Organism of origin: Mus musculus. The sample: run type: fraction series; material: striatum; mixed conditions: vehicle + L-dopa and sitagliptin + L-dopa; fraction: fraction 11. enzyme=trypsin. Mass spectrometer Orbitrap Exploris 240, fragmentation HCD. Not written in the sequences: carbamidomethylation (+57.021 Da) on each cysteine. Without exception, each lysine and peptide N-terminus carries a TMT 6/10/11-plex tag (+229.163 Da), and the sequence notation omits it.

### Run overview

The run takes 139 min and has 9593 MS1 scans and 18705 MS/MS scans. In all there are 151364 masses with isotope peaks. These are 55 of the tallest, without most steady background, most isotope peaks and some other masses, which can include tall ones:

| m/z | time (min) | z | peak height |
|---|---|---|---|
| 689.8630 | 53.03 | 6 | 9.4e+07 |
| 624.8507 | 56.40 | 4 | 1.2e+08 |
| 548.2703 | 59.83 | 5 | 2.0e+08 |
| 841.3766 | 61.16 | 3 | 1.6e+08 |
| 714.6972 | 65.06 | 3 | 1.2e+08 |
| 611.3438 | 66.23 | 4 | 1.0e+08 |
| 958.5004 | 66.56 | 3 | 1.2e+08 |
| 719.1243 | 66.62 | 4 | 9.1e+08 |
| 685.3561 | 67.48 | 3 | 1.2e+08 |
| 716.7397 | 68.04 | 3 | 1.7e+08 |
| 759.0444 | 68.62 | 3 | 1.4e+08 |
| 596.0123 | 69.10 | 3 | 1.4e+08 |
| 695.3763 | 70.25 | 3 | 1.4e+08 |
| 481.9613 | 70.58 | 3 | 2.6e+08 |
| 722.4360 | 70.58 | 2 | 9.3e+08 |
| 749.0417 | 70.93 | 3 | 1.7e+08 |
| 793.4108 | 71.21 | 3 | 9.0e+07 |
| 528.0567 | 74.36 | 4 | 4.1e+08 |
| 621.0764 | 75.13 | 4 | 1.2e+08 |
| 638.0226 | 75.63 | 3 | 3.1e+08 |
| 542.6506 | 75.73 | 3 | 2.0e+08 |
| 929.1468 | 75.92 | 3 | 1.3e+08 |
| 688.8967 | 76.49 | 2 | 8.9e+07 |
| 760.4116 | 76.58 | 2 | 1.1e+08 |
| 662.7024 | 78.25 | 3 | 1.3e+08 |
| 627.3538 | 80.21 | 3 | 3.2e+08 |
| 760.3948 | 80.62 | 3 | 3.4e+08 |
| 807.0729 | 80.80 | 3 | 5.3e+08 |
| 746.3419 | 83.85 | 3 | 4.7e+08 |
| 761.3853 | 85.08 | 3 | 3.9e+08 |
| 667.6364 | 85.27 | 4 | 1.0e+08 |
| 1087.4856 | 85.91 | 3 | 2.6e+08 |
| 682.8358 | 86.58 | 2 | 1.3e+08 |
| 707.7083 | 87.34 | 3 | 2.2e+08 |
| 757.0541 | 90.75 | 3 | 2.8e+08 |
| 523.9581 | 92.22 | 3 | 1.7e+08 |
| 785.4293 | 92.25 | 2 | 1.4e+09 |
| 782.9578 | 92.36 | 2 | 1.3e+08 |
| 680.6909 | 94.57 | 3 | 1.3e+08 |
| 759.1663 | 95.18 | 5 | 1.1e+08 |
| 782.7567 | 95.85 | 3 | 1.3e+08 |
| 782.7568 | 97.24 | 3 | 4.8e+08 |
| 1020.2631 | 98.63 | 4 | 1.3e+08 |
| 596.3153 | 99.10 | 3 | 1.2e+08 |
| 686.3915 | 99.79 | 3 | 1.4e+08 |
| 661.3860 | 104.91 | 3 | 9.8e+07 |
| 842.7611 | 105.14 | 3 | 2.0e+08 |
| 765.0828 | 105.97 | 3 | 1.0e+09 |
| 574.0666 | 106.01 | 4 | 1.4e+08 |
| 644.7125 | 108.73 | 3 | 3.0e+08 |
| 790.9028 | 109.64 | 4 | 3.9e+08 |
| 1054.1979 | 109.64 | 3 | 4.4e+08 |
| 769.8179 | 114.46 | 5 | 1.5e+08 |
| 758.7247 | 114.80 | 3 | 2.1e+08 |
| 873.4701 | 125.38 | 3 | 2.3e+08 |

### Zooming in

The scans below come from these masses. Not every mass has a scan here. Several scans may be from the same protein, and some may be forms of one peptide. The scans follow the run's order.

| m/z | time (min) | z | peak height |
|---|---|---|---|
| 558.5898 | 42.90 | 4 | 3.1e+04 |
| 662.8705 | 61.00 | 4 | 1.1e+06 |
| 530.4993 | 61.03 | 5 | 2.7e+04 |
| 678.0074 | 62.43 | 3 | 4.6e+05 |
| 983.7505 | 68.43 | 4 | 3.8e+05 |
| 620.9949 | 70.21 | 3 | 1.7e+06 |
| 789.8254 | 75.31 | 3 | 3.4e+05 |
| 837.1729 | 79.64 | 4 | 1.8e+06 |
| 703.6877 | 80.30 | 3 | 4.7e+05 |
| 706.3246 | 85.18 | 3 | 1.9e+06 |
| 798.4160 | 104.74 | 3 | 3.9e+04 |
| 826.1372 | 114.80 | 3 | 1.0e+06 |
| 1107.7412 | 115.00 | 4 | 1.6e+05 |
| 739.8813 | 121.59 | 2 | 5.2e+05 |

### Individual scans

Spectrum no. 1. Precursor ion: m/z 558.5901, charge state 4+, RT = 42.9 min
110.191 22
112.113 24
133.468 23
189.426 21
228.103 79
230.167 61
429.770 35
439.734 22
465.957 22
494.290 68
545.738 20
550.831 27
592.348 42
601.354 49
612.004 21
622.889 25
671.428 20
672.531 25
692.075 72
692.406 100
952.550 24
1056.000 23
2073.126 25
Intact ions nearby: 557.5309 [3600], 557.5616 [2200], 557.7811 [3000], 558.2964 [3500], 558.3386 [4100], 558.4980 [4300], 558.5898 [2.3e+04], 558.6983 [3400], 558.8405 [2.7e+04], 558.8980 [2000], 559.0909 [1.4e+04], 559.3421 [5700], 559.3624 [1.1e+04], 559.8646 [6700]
Hits: {"KAAEEITLQTGVKR": "strong, 90%"}
Protein: Methionine synthase (Mtr, A6H5Y3)
Marked peaks: 494.29 b5^2+ | 230.17 tag ion | 601.35 b7^2+ | 592.35 b7-H2O^2+ | 429.77 b4^2+ | 550.83 b6^2+ | 622.89 y9^2+ | 671.43 y4-NH3

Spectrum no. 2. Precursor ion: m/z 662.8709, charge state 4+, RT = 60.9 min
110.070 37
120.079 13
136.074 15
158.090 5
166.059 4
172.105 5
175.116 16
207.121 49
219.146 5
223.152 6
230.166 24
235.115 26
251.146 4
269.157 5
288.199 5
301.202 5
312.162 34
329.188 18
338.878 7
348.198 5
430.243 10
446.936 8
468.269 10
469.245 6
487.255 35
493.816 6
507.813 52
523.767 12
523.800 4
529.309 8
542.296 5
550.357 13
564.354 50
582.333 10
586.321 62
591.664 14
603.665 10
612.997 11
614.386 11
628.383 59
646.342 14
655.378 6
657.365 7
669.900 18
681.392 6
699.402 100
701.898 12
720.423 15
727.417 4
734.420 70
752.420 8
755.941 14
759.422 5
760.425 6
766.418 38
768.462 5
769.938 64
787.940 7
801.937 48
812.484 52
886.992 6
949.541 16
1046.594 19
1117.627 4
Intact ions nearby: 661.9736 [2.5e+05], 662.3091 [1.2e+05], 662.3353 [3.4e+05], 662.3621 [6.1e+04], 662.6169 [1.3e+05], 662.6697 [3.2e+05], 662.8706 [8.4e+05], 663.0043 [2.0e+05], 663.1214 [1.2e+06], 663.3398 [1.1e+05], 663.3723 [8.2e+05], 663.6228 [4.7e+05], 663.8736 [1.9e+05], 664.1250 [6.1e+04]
Hits: {"AEVQKLQM[+15.9949]EAPHIIVGTPGR": "very strong, 99%"}
Protein: Eukaryotic initiation factor 4A-I (Eif4a1, P60843)
Marked peaks: 699.40 y7 | 586.32 y6 | 628.38 b7^2+ | 507.81 b5^2+ | 812.48 y8 | 564.35 b6^2+ | 207.12 PH-CO internal | 801.94 b10^2+ | 766.42 b9^2+ | 110.07 imm. H | 487.26 y5 | 312.16 y3-NH3 | 235.12 PH internal | 230.17 tag ion | 1046.59 y10 | 329.19 y3 | 949.54 y9 | 175.12 y1 | 701.90 b8^2+ | 613.00 b12^3+ | 430.24 b2 | 529.31 b3 | 657.37 b4 | 469.25 y5-H2O | 681.39 y7-H2O | 223.15 HI-CO internal | 158.09 y1-NH3 | 348.20 PHI internal | 301.20 b1 | 523.80 y10^2+ | 1117.63 y11 | 251.15 HI internal

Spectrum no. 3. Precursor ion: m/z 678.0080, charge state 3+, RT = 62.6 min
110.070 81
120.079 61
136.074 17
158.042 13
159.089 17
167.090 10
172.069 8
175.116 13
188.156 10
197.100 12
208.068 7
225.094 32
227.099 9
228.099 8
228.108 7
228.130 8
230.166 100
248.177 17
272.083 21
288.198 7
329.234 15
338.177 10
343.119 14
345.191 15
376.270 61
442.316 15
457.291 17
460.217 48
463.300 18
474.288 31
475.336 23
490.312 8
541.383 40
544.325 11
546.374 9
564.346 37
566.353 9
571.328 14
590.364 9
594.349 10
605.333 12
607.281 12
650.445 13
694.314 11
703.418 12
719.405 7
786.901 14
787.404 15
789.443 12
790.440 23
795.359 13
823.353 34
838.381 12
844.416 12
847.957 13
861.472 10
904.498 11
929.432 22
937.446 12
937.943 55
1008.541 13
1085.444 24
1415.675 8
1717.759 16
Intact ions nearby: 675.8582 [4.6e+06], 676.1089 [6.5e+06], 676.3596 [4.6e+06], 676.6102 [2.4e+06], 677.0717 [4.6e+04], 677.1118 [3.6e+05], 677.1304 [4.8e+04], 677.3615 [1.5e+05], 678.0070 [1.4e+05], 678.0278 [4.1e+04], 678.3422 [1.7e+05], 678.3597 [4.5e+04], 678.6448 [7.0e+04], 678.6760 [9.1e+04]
Hits: {"DDFSEFDNLRTSK": "very strong, 99%"}
Protein: Epsin-2 (Epn2, Q8CHU3)
Marked peaks: 230.17 tag ion | 120.08 imm. F | 376.27 y1 | 460.22 b2 | 564.35 y3 | 823.35 b5 | 474.29 y6^2+ | 1085.44 b7 | 463.30 y2 | 787.40 y11^2+ M+1 | 345.19 b1 | 786.90 y11^2+ | 795.36 a5 | 703.42 y4-NH3 | 607.28 b3 | 605.33 y8^2+ | 844.42 y12^2+ | 694.31 b4

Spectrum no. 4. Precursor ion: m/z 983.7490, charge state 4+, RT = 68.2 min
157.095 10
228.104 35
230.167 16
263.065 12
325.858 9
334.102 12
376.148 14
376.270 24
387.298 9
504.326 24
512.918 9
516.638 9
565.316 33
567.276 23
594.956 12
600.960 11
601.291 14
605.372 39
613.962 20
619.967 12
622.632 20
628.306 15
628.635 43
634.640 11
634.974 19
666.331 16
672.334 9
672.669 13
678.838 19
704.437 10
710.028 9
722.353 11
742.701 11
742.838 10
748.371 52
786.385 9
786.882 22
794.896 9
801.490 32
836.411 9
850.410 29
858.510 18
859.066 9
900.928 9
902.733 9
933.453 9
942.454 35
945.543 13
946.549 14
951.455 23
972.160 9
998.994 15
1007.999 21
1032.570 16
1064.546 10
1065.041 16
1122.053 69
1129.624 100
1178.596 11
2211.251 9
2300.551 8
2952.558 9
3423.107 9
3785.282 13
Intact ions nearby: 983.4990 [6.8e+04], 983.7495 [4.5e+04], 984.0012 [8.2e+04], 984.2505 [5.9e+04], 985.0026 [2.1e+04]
Hits: {"ACCKPGSHSQQTTLLDLM[+15.9949]DALPSSGPVTQK as its M+1 isotope": "very strong, 99%"}
Protein: Epsin-2 (Epn2, Q8CHU3)
Marked peaks: 1129.62 y9 | 1122.05 b16^2+ | 748.37 b16^3+ | 605.37 y3 | 942.45 b13-H2O^2+ | 565.32 y9^2+ | 801.49 y5 | 850.41 b11^2+ | 376.27 y1 | 504.33 y2 | 567.28 b11^3+ | 951.46 b13^2+ | 786.88 b10^2+ M+1 | 1008.00 b14^2+ | 634.97 b13^3+ M+1 | 678.84 b8^2+ | 858.51 y6 | 1065.04 b15^2+ M+1 | 1032.57 y8 | 230.17 tag ion | 998.99 b14-H2O^2+ | 946.55 y7 M+1 | 376.15 DLM[+15.9949] internal | 601.29 b12^3+ M+1 | 945.54 y7 | 672.67 b14^3+ M+1 | 334.10 M[+15.9949]DA internal | 263.07 M[+15.9949]D internal | 634.64 b13^3+ | 1178.60 b17^2+ | 722.35 b9^2+ | 600.96 b12^3+ | 1064.55 b15^2+ | 704.44 y4 | 672.33 b14^3+ | 786.39 b10^2+ | 900.93 b12^2+ | 710.03 b15^3+

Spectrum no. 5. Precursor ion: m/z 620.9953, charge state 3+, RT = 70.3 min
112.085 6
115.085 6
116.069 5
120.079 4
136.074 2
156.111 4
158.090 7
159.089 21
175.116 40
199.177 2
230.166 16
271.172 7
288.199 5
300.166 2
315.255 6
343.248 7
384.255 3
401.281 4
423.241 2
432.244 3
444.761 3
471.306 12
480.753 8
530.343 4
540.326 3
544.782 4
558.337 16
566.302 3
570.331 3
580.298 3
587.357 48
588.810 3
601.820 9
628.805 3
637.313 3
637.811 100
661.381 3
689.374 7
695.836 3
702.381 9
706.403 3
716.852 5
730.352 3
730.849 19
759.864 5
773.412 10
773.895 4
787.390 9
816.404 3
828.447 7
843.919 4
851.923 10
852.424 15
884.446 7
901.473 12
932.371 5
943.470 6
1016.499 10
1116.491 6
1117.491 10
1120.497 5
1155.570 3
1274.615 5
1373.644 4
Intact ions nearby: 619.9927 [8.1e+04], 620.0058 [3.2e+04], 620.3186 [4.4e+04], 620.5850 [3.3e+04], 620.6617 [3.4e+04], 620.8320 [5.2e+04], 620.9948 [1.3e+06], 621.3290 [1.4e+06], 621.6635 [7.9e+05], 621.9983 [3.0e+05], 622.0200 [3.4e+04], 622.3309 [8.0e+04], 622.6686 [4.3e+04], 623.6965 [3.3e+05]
Hits: {"IQSMRDQADWLLR": "very strong, 99%"}
Protein: Adenylate cyclase type 9 (Adcy9, P51830)
Marked peaks: 637.81 b9^2+ | 587.36 y4 | 175.12 y1 | 159.09 imm. W | 730.85 b10^2+ | 230.17 tag ion | 558.34 b3 | 471.31 b2 | 901.47 y7 | 773.41 y6 | 1016.50 y8 | 787.39 b11^2+ | 702.38 y5 | 480.75 b6^2+ | 689.37 b4 | 343.25 b1 | 158.09 y1-NH3 | 271.17 y2-NH3 | 884.45 y7-NH3 | 828.45 b5-NH3 | 943.47 b6-NH3 | 112.09 imm. R-NH3 | 315.26 a1 | 1274.62 b9 | 288.20 y2 | 759.86 y12^2+ | 401.28 y3 | 544.78 b7^2+ | 530.34 a3 | 1373.64 y11-NH3 | 580.30 b8^2+ | 661.38 a4 | 384.26 y3-NH3 | 570.33 y4-NH3 | 695.84 y11^2+ | 628.81 b9-H2O^2+ | 1155.57 y9-NH3 | 540.33 b3-H2O | 423.24 b5^2+ | 300.17 WL internal

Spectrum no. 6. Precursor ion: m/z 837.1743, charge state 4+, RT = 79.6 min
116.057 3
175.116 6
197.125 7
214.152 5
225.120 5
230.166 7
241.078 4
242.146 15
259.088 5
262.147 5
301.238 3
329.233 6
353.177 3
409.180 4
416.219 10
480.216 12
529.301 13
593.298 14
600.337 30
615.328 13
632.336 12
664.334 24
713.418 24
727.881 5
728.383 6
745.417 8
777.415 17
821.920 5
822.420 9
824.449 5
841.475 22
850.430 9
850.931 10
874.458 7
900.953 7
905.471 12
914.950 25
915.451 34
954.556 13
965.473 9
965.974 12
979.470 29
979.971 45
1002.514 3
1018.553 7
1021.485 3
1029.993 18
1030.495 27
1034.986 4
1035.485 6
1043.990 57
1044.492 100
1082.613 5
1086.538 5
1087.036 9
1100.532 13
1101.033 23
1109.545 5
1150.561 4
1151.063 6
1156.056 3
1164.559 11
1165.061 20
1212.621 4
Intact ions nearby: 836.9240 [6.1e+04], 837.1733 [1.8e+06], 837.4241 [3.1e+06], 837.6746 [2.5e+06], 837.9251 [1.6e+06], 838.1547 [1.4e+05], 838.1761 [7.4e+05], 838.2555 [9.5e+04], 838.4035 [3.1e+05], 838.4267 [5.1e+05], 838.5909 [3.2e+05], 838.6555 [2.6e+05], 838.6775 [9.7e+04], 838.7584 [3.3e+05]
Hits: {"VSSELEQARPQTSGEEELQLQLALAM[+15.9949]SR": "very strong, 99%"}
Protein: Epsin-2 (Epn2, Q8CHU3)
Marked peaks: 1044.49 b17^2+ M+1 | 1043.99 b17^2+ | 979.97 b16^2+ M+1 | 915.45 b15^2+ M+1 | 600.34 y6-CH4SO | 979.47 b16^2+ | 914.95 b15^2+ | 713.42 y7-CH4SO | 664.33 y6 | 1101.03 b18^2+ M+1 | 841.48 y8-CH4SO | 1165.06 b19^2+ M+1 | 777.42 y7 | 593.30 y5 | 615.33 b9^2+ | 954.56 y9-CH4SO | 529.30 y5-CH4SO | 1100.53 b18^2+ | 480.22 y4 | 632.34 b4 | 905.47 y8 | 1164.56 b19^2+ | 850.93 b14^2+ M+1 | 416.22 y4-CH4SO | 850.43 b14^2+ | 822.42 b13^2+ M+1 | 745.42 b5 | 874.46 b6 | 1018.55 y9 | 230.17 tag ion | 1035.49 b17-NH3^2+ | 728.38 b11^2+ M+1 | 175.12 y1 | 329.23 b1 | 727.88 b11^2+ | 821.92 b13^2+ | 262.15 y2 | 1082.61 y10-CH4SO | 409.18 y3 | 1212.62 b9-NH3 | 1034.99 b17-H2O^2+ | 301.24 a1 | 1156.06 b19-NH3^2+ | 1002.51 b7

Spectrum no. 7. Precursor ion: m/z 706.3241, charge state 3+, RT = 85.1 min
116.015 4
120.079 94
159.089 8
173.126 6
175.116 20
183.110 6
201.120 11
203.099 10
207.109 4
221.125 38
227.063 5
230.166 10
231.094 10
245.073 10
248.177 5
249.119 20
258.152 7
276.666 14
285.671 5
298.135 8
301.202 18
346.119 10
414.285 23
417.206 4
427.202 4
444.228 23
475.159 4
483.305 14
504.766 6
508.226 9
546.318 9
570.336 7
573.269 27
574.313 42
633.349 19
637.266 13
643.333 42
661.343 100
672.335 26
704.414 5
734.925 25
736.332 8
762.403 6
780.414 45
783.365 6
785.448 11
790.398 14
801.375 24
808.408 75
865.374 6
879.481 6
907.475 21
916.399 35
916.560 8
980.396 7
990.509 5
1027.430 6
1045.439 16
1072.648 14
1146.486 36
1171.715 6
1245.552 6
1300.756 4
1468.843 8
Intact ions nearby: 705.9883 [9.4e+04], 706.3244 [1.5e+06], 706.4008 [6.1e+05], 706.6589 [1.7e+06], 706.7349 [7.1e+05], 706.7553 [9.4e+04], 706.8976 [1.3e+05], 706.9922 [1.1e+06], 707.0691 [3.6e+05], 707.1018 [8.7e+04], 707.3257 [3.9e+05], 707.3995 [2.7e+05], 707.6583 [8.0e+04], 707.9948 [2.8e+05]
Hits: {"ALCSFVTEDEVEWM[+15.9949]R": "very strong, 99%"}
Protein: Small ribosomal subunit protein uS9m (Mrps9, Q9D7N3)
Marked peaks: 661.34 b4 | 120.08 imm. F | 808.41 b5 | 780.41 a5 | 643.33 b4-H2O | 574.31 b3 | 1146.49 y9-CH4SO | 916.40 y7-CH4SO | 573.27 y4-CH4SO | 672.34 y5-CH4SO | 801.38 y6-CH4SO | 444.23 y3-CH4SO | 414.29 b2 | 907.48 b6 | 175.12 y1 | 633.35 a4 | 301.20 b1 | 1045.44 y8-CH4SO | 790.40 b5-H2O | 637.27 y4 | 201.12 VT internal | 346.12 TED internal | 230.17 tag ion | 203.10 TE-CO internal | 231.09 TE internal | 245.07 ED internal | 508.23 y3 | 546.32 a3 | 736.33 y5 | 159.09 imm. W | 980.40 y7 | 258.15 y2-CH4SO | 1245.55 y10-CH4SO | 183.11 VT-H2O internal | 173.13 VT-CO internal | 879.48 a6 | 865.37 y6 | 990.51 b7-H2O | 227.06 ED-H2O internal | 475.16 TEDE internal

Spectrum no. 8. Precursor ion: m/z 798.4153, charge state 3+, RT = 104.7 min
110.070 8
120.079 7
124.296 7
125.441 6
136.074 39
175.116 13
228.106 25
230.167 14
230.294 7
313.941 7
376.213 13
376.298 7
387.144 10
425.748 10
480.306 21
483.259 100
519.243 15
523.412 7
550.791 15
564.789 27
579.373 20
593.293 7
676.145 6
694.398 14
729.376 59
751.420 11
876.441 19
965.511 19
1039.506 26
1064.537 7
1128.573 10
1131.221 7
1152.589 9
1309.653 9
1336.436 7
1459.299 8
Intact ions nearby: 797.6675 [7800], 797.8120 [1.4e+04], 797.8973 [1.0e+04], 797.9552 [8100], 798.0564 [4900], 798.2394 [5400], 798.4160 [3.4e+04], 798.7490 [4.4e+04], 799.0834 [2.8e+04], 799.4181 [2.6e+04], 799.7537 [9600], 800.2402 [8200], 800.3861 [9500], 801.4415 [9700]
Hits: {"IHVN[+0.9840]GVDYLIYFPITQDR": "very strong, 99%"}
Protein: Small ribosomal subunit protein uS9m (Mrps9, Q9D7N3)
Marked peaks: 483.26 b7^2+ | 729.38 y6 | 136.07 imm. Y | 564.79 b8^2+ | 1039.51 y8 | 480.31 b2 | 579.37 b3 | 965.51 b7 | 876.44 y7 | 519.24 y4 | 694.40 b4 | 230.17 tag ion | 175.12 y1 | 376.21 b5^2+ | 751.42 b5 | 387.14 N[+0.9840]GVD internal | 1128.57 b8 | 425.75 b6^2+ | 1152.59 y9 | 110.07 imm. H | 120.08 imm. F

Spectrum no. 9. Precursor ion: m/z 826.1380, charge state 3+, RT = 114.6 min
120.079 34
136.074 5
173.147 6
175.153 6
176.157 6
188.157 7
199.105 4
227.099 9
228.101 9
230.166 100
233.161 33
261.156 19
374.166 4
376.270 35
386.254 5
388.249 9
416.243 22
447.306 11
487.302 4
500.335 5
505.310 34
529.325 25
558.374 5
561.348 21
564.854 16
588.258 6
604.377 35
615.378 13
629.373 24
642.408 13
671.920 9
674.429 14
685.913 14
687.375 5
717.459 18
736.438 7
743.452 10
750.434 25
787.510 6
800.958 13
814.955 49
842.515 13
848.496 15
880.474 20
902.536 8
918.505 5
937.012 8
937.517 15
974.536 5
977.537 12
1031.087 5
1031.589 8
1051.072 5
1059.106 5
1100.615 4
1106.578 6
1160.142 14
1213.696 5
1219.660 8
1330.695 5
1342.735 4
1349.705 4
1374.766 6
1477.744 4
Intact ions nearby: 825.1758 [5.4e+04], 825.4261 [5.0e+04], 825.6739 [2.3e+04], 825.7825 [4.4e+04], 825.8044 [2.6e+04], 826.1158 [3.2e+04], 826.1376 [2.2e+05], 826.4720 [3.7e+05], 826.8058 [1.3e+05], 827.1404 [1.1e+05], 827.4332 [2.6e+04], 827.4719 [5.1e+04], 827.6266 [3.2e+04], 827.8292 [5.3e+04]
Hits: {"WLIKEELEEMLVEK": "very strong, 99%"}
Protein: Small ribosomal subunit protein uS9m (Mrps9, Q9D7N3)
Marked peaks: 230.17 tag ion | 814.96 b9^2+ | 376.27 y1 | 604.38 y3 | 505.31 y2 | 750.43 b8^2+ | 529.33 b2 | 629.37 b6^2+ | 416.24 b1 | 880.47 b10^2+ | 717.46 y4 | 564.85 b5^2+ | 937.52 b11^2+ M+1 | 848.50 y5 | 685.91 b7^2+ | 642.41 b3 | 977.54 y6 | 388.25 a1 | 1031.59 y13^2+ M+1 | 937.01 b11^2+ | 1219.66 y8 | 1106.58 y7 | 500.34 b4^2+ | 974.54 y12^2+ | 1330.70 y9-H2O | 1031.09 y13^2+ | 1051.07 b13^2+ | 1477.74 y10 | 487.30 y2-H2O | 374.17 EML internal

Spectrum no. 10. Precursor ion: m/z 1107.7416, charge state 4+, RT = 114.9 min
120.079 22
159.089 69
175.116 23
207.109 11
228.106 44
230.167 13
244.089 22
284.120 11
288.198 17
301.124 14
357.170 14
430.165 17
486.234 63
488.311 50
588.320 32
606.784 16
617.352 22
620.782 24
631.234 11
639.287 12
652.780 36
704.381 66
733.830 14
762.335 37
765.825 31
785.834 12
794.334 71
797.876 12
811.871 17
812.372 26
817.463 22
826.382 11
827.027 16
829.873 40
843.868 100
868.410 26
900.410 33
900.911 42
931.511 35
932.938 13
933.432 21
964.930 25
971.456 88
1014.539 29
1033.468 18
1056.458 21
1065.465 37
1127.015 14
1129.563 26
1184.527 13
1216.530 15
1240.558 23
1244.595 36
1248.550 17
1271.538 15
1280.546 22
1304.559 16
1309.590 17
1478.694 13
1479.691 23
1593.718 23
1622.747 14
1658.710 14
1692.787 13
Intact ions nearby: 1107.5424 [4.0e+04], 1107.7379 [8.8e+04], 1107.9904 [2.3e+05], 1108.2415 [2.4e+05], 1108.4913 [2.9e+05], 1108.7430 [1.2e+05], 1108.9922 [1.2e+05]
Hits: {"SRDNGPDGM[+15.9949]EPEGVIESNWNEIVDSFDDM[+15.9949]NLSESLLR": "strong, 90%"}
Protein: Eukaryotic initiation factor 4A-I (Eif4a1, P60843)
Marked peaks: 843.87 b14^2+ | 971.46 b7 | 794.33 b13^2+ | 159.09 imm. W | 704.38 y6 | 486.23 b7^2+ | 488.31 y4 | 900.91 b15^2+ M+1 | 1065.47 b18^2+ | 1244.60 y11-CH4SO | 652.78 b10^2+ | 931.51 y8 | 900.41 b15^2+ | 588.32 b3 | 765.83 b12^2+ | 1014.54 y9-CH4SO | 1129.56 y10-CH4SO | 964.93 b16^2+ | 175.12 y1 | 1593.72 y14-CH4SO | 1240.56 b10-CH4SO | 617.35 y5 | 244.09 NE internal | 817.46 y7 | 120.08 imm. F | 1056.46 b18-H2O^2+ | 288.20 y2 | 430.17 WNE internal | 1304.56 b10 | 1271.54 b21-NH3^2+ | 301.12 NW internal | 357.17 NEI internal | 230.17 tag ion | 1692.79 y15-CH4SO | 1478.69 y13-CH4SO | 284.12 PEG internal

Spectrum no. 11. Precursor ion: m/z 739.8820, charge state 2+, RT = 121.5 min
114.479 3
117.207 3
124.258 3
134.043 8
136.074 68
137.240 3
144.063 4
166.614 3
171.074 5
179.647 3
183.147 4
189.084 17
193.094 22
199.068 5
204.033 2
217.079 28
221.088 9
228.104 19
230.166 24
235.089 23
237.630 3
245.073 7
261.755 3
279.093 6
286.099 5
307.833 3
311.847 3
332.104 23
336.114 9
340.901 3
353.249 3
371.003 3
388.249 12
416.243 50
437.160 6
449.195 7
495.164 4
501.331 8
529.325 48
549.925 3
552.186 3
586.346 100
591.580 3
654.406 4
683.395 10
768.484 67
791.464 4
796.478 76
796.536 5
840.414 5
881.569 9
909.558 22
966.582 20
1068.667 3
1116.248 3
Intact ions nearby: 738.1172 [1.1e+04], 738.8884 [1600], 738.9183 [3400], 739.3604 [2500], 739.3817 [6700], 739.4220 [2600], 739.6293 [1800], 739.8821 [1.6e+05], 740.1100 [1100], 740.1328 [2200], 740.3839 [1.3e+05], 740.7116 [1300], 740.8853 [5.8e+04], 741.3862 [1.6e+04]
Hits: {"WLGPILGYDTD": "very strong, 99%"}
Protein: Methionine synthase (Mtr, A6H5Y3)
Marked peaks: 586.35 b3 | 796.48 b5 | 136.07 imm. Y | 768.48 a5 | 416.24 b1 | 529.33 b2 | 217.08 y2-H2O | 230.17 tag ion | 332.10 y3-H2O | 235.09 y2 | 909.56 b6 | 193.09 GY-CO internal | 966.58 b7 | 388.25 a1 | 683.40 b4 | 336.11 GYD internal | 221.09 GY internal | 881.57 a6 | 134.04 y1 | 501.33 a2 | 449.20 LGYD internal | 437.16 GYDT internal | 279.09 YD internal | 495.16 y4-H2O | 552.19 y5-H2O

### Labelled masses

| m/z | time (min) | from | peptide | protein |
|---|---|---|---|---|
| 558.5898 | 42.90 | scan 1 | KAAEEITLQTGVKR | Mtr |
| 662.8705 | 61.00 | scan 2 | AEVQKLQM[+15.9949]EAPHIIVGTPGR | Eif4a1 |
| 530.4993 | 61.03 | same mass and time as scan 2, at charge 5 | AEVQKLQM[+15.9949]EAPHIIVGTPGR | Eif4a1 |
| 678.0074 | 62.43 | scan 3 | DDFSEFDNLRTSK | Epn2 |
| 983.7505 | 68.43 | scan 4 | ACCKPGSHSQQTTLLDLM[+15.9949]DALPSSGPVTQK as its M+1 isotope | Epn2 |
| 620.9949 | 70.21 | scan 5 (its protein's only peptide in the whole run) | IQSMRDQADWLLR | Adcy9 (rests on one peptide) |
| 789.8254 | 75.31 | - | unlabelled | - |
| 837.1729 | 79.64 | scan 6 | VSSELEQARPQTSGEEELQLQLALAM[+15.9949]SR | Epn2 |
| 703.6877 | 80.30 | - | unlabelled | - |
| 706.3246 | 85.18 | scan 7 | ALCSFVTEDEVEWM[+15.9949]R | Mrps9 |
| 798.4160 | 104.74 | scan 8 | IHVN[+0.9840]GVDYLIYFPITQDR | Mrps9 |
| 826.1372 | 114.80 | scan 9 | WLIKEELEEMLVEK | Mrps9 |
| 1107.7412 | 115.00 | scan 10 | SRDNGPDGM[+15.9949]EPEGVIESNWNEIVDSFDDM[+15.9949]NLSESLLR | Eif4a1 |
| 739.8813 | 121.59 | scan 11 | WLGPILGYDTD | Mtr |

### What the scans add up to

- Scans 1 and 11: 2 peptides of Methionine synthase (Mtr, A6H5Y3). These scans cover residues 114-127 and 1243-1253 of its 1253 residues.
- Scans 2 and 10: 2 peptides of Eukaryotic initiation factor 4A-I (Eif4a1, P60843). These scans cover residues 9-45 and 142-161 of its 406 residues.
- Scans 3, 4 and 6: 3 peptides of Epsin-2 (Epn2, Q8CHU3). These scans cover residues 204-231, 282-311 and 413-425 of its 595 residues.
- Scans 7, 8 and 9: 3 peptides of Small ribosomal subunit protein uS9m (Mrps9, Q9D7N3). These scans cover residues 193-206, 287-304 and 345-359 of its 390 residues.